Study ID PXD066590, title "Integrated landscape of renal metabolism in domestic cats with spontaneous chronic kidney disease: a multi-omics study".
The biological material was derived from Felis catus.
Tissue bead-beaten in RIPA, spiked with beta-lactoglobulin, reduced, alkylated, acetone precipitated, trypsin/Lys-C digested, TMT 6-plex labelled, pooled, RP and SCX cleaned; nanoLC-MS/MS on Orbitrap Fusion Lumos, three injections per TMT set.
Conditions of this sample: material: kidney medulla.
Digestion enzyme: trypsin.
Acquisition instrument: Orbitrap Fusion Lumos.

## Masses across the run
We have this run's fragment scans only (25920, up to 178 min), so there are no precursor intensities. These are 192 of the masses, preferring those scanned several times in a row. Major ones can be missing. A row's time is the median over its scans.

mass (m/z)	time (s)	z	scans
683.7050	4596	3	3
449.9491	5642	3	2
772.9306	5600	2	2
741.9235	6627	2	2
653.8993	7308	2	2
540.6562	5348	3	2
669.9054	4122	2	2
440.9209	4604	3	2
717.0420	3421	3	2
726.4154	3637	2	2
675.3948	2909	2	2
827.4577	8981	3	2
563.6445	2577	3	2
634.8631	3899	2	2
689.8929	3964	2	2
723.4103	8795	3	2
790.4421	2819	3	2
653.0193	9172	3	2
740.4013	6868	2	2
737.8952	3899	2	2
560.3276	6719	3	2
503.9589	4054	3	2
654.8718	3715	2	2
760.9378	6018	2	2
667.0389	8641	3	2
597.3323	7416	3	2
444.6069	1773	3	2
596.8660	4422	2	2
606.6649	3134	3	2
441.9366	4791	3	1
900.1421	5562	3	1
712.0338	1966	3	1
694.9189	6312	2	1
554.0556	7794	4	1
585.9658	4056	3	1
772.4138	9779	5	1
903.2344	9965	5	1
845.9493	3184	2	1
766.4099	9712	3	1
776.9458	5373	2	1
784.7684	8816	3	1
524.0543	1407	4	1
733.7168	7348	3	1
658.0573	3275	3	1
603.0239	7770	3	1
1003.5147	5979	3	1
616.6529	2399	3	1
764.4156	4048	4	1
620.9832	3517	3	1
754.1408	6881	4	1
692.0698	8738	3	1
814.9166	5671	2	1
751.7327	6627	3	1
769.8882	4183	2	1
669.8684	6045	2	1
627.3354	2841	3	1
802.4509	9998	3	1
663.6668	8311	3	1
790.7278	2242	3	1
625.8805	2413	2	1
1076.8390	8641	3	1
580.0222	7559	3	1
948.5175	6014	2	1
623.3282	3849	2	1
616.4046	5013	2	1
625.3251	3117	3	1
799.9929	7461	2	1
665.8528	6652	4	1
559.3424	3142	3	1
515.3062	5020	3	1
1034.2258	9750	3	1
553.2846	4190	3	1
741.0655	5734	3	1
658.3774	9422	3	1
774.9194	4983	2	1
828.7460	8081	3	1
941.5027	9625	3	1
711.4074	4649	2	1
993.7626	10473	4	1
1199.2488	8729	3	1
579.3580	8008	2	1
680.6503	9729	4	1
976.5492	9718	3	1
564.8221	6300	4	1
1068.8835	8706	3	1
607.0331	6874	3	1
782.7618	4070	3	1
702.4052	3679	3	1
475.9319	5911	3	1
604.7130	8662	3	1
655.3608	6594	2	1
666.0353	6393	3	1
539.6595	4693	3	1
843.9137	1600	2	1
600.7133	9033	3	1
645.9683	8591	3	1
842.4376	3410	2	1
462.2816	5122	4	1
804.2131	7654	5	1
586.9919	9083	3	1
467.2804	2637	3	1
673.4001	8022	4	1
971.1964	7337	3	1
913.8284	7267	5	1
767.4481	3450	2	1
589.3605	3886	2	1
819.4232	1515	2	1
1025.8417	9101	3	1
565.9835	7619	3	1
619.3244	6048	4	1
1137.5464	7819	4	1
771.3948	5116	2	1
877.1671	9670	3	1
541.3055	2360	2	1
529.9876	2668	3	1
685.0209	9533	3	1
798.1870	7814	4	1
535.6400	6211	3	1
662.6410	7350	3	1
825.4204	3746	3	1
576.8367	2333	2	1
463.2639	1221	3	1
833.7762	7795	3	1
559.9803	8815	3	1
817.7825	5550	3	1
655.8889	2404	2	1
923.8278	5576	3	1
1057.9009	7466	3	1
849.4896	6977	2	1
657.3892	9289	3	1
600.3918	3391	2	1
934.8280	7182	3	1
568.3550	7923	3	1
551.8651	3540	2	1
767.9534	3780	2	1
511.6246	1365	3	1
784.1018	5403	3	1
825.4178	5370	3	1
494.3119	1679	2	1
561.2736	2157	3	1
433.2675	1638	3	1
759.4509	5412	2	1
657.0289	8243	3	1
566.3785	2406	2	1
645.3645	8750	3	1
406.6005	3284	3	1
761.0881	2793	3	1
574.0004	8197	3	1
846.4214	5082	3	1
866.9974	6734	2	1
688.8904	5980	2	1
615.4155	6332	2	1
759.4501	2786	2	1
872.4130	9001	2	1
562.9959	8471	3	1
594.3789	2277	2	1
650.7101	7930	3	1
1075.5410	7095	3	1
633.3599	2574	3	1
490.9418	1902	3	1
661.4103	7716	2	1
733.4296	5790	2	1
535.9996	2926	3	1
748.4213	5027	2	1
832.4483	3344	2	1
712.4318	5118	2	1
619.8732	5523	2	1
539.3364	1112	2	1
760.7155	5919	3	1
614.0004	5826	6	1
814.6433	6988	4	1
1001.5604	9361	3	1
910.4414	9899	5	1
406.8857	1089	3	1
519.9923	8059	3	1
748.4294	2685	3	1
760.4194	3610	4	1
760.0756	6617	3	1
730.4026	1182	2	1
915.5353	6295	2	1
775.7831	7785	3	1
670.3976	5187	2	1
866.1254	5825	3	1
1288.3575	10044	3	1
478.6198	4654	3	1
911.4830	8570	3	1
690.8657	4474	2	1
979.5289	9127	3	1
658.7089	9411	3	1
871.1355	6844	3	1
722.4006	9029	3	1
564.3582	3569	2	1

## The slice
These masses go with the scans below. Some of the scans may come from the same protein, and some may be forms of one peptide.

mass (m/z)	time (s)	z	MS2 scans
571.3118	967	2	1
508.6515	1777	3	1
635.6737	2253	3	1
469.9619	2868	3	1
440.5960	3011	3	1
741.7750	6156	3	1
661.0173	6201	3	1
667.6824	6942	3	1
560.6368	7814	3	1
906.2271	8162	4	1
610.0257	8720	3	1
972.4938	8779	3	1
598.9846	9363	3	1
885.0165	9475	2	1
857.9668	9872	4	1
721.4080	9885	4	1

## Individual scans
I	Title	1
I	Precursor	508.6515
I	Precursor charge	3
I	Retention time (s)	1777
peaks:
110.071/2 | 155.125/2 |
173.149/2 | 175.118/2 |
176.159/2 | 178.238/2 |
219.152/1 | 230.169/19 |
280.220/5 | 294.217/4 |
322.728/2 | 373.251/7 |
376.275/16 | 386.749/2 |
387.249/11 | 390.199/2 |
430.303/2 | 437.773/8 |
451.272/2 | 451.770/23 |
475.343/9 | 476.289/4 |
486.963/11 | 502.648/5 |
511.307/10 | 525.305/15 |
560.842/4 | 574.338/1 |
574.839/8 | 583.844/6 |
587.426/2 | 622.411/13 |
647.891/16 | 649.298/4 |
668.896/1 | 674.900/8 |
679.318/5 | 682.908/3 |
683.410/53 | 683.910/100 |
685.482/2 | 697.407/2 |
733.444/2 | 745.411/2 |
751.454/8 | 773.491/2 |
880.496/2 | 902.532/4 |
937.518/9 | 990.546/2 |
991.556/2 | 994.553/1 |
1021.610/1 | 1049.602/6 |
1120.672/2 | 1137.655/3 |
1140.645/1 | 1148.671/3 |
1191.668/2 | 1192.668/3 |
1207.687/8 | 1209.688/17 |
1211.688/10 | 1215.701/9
Possible sequences:
#1 (tmt)-K(tmt)GEEFVK(tmt) 99%
Peaks accounted for:
451.770 b4++
230.169 tag ion
376.275 y1
525.305 b5++
622.411 y3
387.249 b3++
937.518 y6
475.343 y2
574.839 b6++
751.454 y4
1049.602 b5
502.648 parent-H2O+++
902.532 b4
294.217 b1++
1148.671 b6
322.728 b2++
880.496 y5
733.444 y4-H2O
587.426 b1
1120.672 a6
773.491 b3
1021.610 a5

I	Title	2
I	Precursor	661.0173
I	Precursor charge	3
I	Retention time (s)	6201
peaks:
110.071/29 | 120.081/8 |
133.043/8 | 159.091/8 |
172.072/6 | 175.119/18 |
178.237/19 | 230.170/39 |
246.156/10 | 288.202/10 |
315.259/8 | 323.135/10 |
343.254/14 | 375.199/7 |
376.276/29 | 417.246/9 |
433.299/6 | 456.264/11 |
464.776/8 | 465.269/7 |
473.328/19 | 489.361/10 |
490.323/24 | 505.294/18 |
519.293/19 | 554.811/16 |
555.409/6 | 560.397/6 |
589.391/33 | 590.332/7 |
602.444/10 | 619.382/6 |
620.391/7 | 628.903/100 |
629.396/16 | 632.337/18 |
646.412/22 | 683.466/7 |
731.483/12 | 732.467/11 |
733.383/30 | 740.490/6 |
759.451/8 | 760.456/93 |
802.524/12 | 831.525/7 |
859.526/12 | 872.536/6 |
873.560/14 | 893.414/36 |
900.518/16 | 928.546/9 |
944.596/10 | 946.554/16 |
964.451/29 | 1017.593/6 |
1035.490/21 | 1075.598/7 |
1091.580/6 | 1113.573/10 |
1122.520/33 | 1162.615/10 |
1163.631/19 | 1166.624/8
Possible sequences:
#1 (tmt)-IFVGNVSAAC(cam)TSQELR 99%
Peaks accounted for:
760.456 b5
230.170 tag ion
893.414 y7
589.391 b3
1122.520 y10
733.383 y6
964.451 y8
490.323 b2
646.412 b4
1035.490 y9
632.337 y5
175.119 y1
946.554 b7
343.254 b1
859.526 b6
288.202 y2
928.546 b7-H2O
417.246 y3
120.081 imm F
315.259 a1
133.043 imm C(cam)
831.525 a6
172.072 internal GN
1017.593 b8

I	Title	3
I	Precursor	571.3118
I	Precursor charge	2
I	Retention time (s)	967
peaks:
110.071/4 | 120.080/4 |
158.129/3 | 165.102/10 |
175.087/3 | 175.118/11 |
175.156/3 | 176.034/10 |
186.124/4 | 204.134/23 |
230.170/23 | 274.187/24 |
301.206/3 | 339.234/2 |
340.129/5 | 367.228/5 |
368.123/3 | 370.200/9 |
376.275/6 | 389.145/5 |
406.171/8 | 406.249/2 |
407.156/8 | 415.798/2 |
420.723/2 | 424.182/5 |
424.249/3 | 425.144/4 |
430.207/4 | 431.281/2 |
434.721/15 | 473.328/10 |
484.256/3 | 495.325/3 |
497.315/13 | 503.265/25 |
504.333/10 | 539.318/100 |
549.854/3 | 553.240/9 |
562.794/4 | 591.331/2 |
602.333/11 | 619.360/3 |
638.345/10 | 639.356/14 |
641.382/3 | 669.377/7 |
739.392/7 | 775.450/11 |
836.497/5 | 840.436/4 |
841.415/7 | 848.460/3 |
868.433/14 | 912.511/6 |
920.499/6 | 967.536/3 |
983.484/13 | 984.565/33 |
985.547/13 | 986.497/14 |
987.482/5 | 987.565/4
Possible sequences:
#1 (tmt)-ASDVHEVR 99%
Peaks accounted for:
503.265 b3
274.187 y2
230.170 tag ion
434.721 b6++
639.356 y5
868.433 b6
602.333 b4
175.118 y1
370.200 b5++
841.415 y7
739.392 b5
562.794 parent-NH3++
110.071 imm H
840.436 a6
484.256 b7++
301.206 b1

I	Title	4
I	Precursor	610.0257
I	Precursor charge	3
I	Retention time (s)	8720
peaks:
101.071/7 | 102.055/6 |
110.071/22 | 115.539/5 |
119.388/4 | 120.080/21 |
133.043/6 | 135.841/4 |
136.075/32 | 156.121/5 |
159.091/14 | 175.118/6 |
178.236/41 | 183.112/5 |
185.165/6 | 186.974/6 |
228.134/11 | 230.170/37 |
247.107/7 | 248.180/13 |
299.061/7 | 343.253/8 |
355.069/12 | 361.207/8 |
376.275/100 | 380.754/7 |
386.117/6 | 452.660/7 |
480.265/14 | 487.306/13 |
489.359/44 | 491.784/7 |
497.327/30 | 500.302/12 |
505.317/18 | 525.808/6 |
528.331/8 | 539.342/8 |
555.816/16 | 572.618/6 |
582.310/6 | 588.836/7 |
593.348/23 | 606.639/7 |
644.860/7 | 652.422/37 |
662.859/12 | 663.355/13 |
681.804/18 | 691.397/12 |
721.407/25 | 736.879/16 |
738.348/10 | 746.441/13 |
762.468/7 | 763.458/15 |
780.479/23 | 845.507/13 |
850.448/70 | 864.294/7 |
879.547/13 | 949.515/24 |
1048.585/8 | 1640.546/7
Possible sequences:
#1 (tmt)-SYIQEVVQYIK(tmt) 99%
Peaks accounted for:
376.275 y1
850.448 b5
489.359 y2
652.422 y3
230.170 tag ion
136.075 imm Y
721.407 b4
949.515 b6
593.348 b3
780.479 y4
763.458 y4-NH3
480.265 b2
879.547 y5
228.134 internal VQ
1048.585 b7
762.468 y4-H2O
101.071 imm Q
102.055 imm E

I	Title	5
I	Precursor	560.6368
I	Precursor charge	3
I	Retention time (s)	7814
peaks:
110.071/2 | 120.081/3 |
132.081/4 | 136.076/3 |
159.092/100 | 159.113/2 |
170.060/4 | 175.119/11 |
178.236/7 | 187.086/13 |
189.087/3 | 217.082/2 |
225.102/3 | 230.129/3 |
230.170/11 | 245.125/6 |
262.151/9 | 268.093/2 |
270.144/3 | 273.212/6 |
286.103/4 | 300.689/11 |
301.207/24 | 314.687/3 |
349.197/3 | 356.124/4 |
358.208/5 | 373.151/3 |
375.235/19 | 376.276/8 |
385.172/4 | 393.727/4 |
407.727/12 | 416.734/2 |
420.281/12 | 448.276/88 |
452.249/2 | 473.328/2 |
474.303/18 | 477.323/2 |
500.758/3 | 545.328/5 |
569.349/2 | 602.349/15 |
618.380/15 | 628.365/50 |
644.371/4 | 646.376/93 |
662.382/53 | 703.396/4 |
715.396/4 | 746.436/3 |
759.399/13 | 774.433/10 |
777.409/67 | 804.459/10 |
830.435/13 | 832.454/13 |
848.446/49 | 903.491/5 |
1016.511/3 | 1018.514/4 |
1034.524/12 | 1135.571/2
Possible sequences:
#1 (tmt)-AFPTWADTSVLSR 75%
#2 anything else 25%
Peaks accounted for:
159.092 imm W
646.376 b4
448.276 b2
777.409 y7
662.382 y6
628.365 b4-H2O
848.446 y8
301.207 b1
375.235 y3
474.303 y4
618.380 a4
759.399 y7-H2O
830.435 y8-H2O
832.454 b5
420.281 a2
1034.524 y9
230.170 tag ion
175.119 y1
804.459 a5
262.151 y2
273.212 a1
245.125 y2-NH3
545.328 b3
358.208 y3-NH3
903.491 b6
644.371 y6-H2O
1018.514 b7
189.087 internal TS
373.151 internal WAD
120.081 imm F
1016.511 y9-H2O
217.082 internal DT
1135.571 y10

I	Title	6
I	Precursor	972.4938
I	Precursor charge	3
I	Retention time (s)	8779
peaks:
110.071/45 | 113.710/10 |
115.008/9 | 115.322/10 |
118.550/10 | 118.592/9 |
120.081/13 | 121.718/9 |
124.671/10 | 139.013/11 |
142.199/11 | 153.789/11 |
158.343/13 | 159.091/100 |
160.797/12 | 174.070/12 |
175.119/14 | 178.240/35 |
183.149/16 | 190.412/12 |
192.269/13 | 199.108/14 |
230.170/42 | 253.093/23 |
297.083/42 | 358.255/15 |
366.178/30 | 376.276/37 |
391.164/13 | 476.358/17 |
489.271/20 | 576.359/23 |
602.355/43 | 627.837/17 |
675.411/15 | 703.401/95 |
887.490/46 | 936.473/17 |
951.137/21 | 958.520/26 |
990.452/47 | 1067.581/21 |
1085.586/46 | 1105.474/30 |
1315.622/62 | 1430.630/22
Possible sequences:
#1 (tmt)-C(cam)VLTPSPTWIVDPIDGTC(cam)NFVHR isolated at M+2 90%
Peaks accounted for:
159.091 imm W
703.401 b4
1315.622 y11
990.452 y8
1085.586 b8
887.490 b6
110.071 imm H
602.355 b3
230.170 tag ion
1105.474 y9
1430.630 y12
1067.581 b8-H2O
489.271 b2
675.411 a4
175.119 y1
199.108 internal TP
120.081 imm F

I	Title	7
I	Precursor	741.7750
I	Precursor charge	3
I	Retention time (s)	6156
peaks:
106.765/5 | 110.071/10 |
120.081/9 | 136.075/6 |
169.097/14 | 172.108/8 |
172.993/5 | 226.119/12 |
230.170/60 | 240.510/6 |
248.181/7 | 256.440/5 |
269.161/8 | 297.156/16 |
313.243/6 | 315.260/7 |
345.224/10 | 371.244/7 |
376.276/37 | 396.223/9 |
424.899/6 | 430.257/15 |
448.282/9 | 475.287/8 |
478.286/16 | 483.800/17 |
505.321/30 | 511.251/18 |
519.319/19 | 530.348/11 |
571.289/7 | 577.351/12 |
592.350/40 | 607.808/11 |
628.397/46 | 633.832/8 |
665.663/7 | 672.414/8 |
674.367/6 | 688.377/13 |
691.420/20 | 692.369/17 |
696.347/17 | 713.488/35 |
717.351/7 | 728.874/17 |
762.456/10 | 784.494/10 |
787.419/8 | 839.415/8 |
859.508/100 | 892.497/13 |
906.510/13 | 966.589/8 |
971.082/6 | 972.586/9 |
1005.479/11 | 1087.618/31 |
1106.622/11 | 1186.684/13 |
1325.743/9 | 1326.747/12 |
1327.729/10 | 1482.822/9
Possible sequences:
#1 K(tmt)GVNLPGAAVDLPAVSEK(tmt) 65%
#2 (tmt)-KGVNLPGAAVDLPAVSEK(tmt) 35%
Same sequence; the site is what is uncertain.
Peaks accounted for (first sequence):
859.508 y6
230.170 tag ion
628.397 b4
592.350 y3
376.276 y1
1087.618 y8
505.321 y2
691.420 y4
519.319 b9++
511.251 internal PGAAVD
483.800 b8++
297.156 internal PGAA
478.286 y7-NH3++
430.257 y6++
169.097 internal PA
1186.684 y9
226.119 internal PGA
762.456 y5
972.586 y7
448.282 b7++
396.223 internal PGAAV
966.589 b8
475.287 b8-NH3++
371.244 b5++

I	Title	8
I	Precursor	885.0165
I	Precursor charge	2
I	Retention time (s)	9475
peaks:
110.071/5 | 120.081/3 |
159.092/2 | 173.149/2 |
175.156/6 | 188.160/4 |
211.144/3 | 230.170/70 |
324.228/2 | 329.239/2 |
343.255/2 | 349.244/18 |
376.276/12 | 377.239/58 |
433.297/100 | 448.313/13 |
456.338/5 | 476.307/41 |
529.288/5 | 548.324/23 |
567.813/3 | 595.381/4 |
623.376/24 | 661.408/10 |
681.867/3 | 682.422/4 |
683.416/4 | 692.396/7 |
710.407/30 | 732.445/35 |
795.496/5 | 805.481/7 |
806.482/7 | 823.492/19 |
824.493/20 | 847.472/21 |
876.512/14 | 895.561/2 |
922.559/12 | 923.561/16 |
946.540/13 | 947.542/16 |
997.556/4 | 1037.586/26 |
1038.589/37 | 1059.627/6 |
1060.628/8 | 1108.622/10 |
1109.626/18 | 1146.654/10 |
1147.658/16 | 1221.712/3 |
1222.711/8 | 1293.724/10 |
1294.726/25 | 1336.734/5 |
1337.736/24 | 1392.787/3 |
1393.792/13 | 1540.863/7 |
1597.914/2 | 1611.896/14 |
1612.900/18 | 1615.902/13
Possible sequences:
#1 (tmt)-FVFSLVDAIN(deam)GK(tmt) 99%
Peaks accounted for:
433.297 y2
230.170 tag ion
377.239 b1
476.307 b2
732.445 y5
710.407 b4
1037.586 b7
623.376 b3
548.324 y3
847.472 y6
824.493 b5 iso1
823.492 b5
349.244 a1
947.542 y7 iso1
448.313 a2
946.540 y7
376.276 y1
922.559 b6
1108.622 b8
1146.654 y9
1293.724 y10
661.408 y4
806.482 b5-H2O iso1
805.481 b5-H2O
692.396 b4-H2O
1059.627 y8
795.496 a5
1336.734 b10
595.381 a3
1221.712 b9
1392.787 y11
120.081 imm F

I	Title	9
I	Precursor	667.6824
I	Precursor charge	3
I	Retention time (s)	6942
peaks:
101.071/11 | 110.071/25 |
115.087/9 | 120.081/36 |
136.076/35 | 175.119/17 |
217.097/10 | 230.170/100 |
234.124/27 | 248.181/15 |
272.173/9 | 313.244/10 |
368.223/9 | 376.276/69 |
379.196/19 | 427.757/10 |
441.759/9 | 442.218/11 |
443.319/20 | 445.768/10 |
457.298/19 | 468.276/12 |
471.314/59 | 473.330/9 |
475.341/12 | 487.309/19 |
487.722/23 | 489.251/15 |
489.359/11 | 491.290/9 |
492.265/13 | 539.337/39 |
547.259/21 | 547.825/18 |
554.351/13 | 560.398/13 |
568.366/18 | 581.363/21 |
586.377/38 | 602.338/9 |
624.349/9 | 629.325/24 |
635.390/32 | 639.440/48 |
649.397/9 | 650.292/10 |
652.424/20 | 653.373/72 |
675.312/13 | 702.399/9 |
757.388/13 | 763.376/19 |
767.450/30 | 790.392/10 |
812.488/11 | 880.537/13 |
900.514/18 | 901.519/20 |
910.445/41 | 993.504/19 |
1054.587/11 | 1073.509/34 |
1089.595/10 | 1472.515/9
Possible sequences:
#1 (tmt)-FDHQC(cam)GFLDIYK(tmt) 99%
Peaks accounted for:
230.170 tag ion
376.276 y1
539.337 y2
120.081 imm F
136.076 imm Y
767.450 y4
110.071 imm H
629.325 b3
487.722 b6++
652.424 y3
379.196 b4++
675.312 b9++
492.265 b2
757.388 b4
880.537 y5
101.071 imm Q

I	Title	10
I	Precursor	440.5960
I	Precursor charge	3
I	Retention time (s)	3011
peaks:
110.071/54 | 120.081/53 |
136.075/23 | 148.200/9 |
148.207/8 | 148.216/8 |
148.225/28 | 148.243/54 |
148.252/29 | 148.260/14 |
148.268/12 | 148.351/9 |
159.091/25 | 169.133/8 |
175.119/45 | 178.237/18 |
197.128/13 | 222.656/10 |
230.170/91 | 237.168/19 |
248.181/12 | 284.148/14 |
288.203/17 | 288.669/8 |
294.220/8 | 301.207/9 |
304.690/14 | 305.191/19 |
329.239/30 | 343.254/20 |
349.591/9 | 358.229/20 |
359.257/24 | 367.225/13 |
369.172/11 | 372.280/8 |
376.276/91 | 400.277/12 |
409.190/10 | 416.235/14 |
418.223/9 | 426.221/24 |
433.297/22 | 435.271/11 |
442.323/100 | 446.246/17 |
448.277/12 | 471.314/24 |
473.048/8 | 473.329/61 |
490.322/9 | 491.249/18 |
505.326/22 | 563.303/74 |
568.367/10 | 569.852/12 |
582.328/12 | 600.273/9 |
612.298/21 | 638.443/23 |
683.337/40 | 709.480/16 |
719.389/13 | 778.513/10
Possible sequences:
#1 (tmt)-AFDVGQPK(tmt) 95%
Peaks accounted for:
376.276 y1
230.170 tag ion
563.303 b3
473.329 y2
120.081 imm F
237.168 y2++
719.389 b5
448.277 b2
301.207 b1

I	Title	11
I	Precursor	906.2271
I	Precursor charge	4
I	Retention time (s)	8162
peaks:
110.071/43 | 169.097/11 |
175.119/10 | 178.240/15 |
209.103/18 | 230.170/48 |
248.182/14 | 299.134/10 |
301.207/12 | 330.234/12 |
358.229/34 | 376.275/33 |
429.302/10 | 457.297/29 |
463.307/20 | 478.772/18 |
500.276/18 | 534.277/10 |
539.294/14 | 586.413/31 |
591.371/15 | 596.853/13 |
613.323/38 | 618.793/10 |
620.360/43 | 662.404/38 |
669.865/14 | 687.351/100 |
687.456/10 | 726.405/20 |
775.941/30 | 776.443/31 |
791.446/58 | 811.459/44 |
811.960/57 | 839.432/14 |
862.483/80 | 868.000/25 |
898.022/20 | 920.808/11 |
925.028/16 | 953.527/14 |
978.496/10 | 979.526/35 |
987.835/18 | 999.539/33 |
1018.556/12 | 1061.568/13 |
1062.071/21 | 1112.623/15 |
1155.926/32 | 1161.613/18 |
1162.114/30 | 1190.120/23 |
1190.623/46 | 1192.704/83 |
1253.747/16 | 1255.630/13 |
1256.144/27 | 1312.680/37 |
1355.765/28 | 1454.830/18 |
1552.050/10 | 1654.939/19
Possible sequences:
#1 (tmt)-AEAADLRPGDIIVAINGESAEGMLHAEAQSK(tmt) 99%
Peaks accounted for:
687.351 b5
862.483 y6
791.446 y5
811.960 b14++ iso1
230.170 tag ion
1190.623 y21-NH3++
811.459 b14++
110.071 imm H
613.323 b10++
662.404 y4
376.275 y1
999.539 y7
776.443 b13++ iso1
775.941 b13++
1162.114 b21++ iso1
868.000 b15++
1190.120 b22++
1062.071 b19++ iso1
463.307 y2
726.405 b12++
478.772 b7++
1161.613 b21++
209.103 internal HA
500.276 y7++
925.028 b16++
591.371 y3
1112.623 y8
669.865 b11++
953.527 b17++
1255.630 b23++
1061.568 b19++
301.207 b1
920.808 b25+++

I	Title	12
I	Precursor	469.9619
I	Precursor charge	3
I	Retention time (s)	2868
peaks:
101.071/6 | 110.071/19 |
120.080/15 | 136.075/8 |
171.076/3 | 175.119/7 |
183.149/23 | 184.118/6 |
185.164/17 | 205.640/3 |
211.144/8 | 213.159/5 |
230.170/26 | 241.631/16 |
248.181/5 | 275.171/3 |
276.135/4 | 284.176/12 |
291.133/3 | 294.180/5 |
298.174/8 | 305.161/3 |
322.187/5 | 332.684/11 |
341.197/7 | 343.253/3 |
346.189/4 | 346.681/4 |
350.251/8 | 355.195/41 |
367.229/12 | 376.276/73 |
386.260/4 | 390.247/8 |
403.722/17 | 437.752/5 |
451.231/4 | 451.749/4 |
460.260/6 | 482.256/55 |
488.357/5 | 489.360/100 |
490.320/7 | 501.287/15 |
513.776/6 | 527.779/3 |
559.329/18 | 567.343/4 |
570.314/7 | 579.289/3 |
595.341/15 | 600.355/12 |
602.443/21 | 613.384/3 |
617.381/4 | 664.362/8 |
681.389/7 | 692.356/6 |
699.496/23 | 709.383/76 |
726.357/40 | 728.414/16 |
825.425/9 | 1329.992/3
Possible sequences:
#1 (tmt)-HDLNPLIK(tmt) 99%
Peaks accounted for:
489.360 y2
709.383 b4
376.276 y1
482.256 b2
355.195 b4++
230.170 tag ion
183.149 internal PL-CO
699.496 y4
602.443 y3
110.071 imm H
403.722 b5++
241.631 b2++
595.341 b3
367.229 b1
350.251 y4++
211.144 internal PL
298.174 b3++
681.389 a4
460.260 b6++
184.118 b1++
692.356 b4-NH3
451.749 b6-NH3++
567.343 a3
346.681 b4-NH3++
346.189 b4-H2O++

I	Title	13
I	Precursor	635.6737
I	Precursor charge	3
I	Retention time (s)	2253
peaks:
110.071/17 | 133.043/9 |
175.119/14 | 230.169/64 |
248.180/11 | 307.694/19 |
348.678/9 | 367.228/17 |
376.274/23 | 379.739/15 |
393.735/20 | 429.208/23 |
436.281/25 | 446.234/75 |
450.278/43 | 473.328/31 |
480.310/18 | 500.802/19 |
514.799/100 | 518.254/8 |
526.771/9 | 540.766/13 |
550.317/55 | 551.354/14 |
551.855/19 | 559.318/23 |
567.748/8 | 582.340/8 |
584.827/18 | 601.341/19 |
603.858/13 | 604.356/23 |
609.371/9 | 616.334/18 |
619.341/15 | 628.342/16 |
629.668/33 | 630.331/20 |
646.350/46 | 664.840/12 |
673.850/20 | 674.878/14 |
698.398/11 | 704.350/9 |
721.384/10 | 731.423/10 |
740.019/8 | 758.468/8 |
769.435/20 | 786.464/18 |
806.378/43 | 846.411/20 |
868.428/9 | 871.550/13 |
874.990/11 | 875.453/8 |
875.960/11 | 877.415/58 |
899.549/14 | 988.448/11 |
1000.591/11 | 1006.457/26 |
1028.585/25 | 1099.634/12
Possible sequences:
#1 (tmt)-RVETALEAC(cam)SLPSSR 99%
Peaks accounted for:
514.799 b7++
446.234 y4
230.169 tag ion
877.415 y8
550.317 b8++
646.350 y6
806.378 y7
450.278 b6++
629.668 parent-H2O+++
1006.457 y9
1028.585 b7
559.318 y5
429.208 y4-NH3
393.735 b5++
769.435 b5-NH3
673.850 b10++
630.331 b9++
307.694 b3++
786.464 b5
628.342 y6-H2O
899.549 b6
175.119 y1
871.550 a6
1099.634 b8
664.840 b10-H2O++
1000.591 a7
698.398 b4-NH3
988.448 y9-H2O
721.384 b11-H2O++
133.043 imm C(cam)
758.468 a5

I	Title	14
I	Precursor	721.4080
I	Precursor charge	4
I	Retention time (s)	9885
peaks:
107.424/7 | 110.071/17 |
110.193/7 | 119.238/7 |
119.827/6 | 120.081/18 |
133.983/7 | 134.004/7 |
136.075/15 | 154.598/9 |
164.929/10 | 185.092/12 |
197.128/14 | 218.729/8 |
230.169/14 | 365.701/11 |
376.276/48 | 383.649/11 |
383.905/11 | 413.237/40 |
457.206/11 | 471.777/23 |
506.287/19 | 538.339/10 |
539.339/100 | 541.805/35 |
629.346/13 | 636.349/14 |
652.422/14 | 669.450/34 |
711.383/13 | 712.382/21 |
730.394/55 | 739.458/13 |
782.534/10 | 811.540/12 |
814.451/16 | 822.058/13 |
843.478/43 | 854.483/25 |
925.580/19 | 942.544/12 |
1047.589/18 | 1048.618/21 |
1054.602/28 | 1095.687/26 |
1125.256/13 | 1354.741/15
Possible sequences:
#1 (tmt)-AQAETIVSALTTLSNVSLDSIYK(tmt) 99%
Peaks accounted for:
539.339 y2
730.394 b5
376.276 y1
843.478 b6
1054.602 y7
854.483 y5
712.382 b5-H2O
1354.741 y10
136.075 imm Y
230.169 tag ion
652.422 y3
739.458 y4
629.346 b4
942.544 b7

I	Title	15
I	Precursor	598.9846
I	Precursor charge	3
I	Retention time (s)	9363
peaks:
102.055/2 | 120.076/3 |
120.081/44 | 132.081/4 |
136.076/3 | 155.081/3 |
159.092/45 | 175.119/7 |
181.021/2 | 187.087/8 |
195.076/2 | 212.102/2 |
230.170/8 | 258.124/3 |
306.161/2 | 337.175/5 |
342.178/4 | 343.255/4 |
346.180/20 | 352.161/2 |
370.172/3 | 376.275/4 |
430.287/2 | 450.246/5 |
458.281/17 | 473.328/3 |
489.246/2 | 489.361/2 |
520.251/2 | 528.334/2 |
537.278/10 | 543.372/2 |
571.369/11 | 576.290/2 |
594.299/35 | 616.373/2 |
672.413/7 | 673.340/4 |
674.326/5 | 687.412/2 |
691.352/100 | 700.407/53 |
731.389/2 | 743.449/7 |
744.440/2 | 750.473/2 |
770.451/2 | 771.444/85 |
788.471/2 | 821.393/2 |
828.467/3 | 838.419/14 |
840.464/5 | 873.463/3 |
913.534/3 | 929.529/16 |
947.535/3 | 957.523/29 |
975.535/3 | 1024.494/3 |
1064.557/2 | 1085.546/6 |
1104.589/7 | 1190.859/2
Possible sequences:
#1 (tmt)-LDLEAWFPGSGAFR 99%
Peaks accounted for:
691.352 y7
771.444 b5
700.407 b4
159.092 imm W
120.081 imm F
594.299 y6
957.523 b6
346.180 y7++
458.281 b2
929.529 a6
838.419 y8
571.369 b3
537.278 y5
230.170 tag ion
175.119 y1
743.449 a5
672.413 a4
1104.589 b7
674.326 y7-NH3
337.175 y7-H2O++
450.246 y4
343.255 b1
673.340 y7-H2O
1024.494 y9
155.081 internal PG
258.124 internal AW
370.172 internal PGSGA
543.372 a3
102.055 imm E
821.393 y8-NH3
430.287 a2
576.290 y6-H2O
520.251 y5-NH3

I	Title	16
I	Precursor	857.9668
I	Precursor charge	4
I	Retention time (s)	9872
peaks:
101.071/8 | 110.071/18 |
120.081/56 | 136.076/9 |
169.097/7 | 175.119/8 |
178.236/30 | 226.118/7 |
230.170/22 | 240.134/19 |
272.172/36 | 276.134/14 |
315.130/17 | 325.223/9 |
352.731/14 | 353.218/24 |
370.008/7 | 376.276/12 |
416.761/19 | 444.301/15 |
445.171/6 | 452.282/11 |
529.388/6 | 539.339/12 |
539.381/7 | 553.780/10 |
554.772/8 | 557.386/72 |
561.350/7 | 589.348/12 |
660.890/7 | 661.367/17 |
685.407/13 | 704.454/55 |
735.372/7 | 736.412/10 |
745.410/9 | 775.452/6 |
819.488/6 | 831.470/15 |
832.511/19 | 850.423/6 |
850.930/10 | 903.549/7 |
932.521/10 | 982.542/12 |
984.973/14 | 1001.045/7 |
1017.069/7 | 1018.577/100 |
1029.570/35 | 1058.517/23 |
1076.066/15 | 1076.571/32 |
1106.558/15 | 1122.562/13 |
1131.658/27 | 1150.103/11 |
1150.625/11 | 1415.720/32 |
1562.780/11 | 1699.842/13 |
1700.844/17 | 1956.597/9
Possible sequences:
#1 (tmt)-LTLFQADLFPAALVHFGAEEPTGLFLEPR 99%
Peaks accounted for:
1018.577 b7
557.386 b3
120.081 imm F
704.454 b4
272.172 y2
1029.570 y9
1076.571 y20++ iso1
1415.720 y13
1131.658 b8
353.218 internal PAAL
230.170 tag ion
832.511 b5
240.134 internal PAA
110.071 imm H
1700.844 y15 iso1
315.130 internal QAD
661.367 y5
1076.066 y20++
831.470 y7
444.301 b2
276.134 internal FQ
1699.842 y15
589.348 internal PAALVH
1562.780 y14
850.930 y15++ iso1
932.521 y8
175.119 y1
101.071 imm Q
903.549 b6
169.097 internal PA
539.381 b3-H2O
529.388 a3
850.423 y15++

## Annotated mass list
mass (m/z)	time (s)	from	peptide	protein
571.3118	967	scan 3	(tmt)-ASDVHEVR	PKM
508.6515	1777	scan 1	(tmt)-K(tmt)GEEFVK(tmt)	MDH2
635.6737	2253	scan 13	(tmt)-RVETALEAC(cam)SLPSSR	PLCB1
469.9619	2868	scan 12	(tmt)-HDLNPLIK(tmt)	IGF2R
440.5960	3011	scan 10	(tmt)-AFDVGQPK(tmt)	IGF2R
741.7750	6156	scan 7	K(tmt)GVNLPGAAVDLPAVSEK(tmt) (site uncertain)	PKM
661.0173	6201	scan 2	(tmt)-IFVGNVSAAC(cam)TSQELR	RBM14
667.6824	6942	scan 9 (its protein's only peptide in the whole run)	(tmt)-FDHQC(cam)GFLDIYK(tmt)	GUCY1A2 (rests on one peptide)
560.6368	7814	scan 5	(tmt)-AFPTWADTSVLSR (uncertain)	-
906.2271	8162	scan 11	(tmt)-AEAADLRPGDIIVAINGESAEGMLHAEAQSK(tmt)	PDZ and LIM domain protein 2 (A0ABI8A1V2)
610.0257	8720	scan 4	(tmt)-SYIQEVVQYIK(tmt)	PLCB1
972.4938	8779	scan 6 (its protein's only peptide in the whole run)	(tmt)-C(cam)VLTPSPTWIVDPIDGTC(cam)NFVHR isolated at M+2	IMPA2 (rests on one peptide)
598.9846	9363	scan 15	(tmt)-LDLEAWFPGSGAFR	SARS1
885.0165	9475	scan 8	(tmt)-FVFSLVDAIN(deam)GK(tmt)	MDH2
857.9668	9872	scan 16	(tmt)-LTLFQADLFPAALVHFGAEEPTGLFLEPR	ASPSCR1
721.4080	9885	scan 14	(tmt)-AQAETIVSALTTLSNVSLDSIYK(tmt)	CCDC90B

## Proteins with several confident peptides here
- Scans 1 and 8: 2 peptides of Malate dehydrogenase, mitochondrial (MDH2, K0J107). These scans cover residues 258-269 and 329-335 of its 338 residues.
- Scans 3 and 7: 2 peptides of Pyruvate kinase PKM (PKM, P11979). These scans cover residues 207-224 and 248-255 of its 531 residues.
- Scans 4 and 13: 2 peptides of 1-phosphatidylinositol 4,5-bisphosphate phosphodiesterase (PLCB1, A0ABI7X739). These scans cover residues 184-198 and 1101-1111 of its 1216 residues.
- Scans 10 and 12: 2 peptides of Insulin like growth factor 2 receptor (IGF2R, A0ABI7ZK70). These scans cover residues 185-192 and 243-250 of its 2587 residues.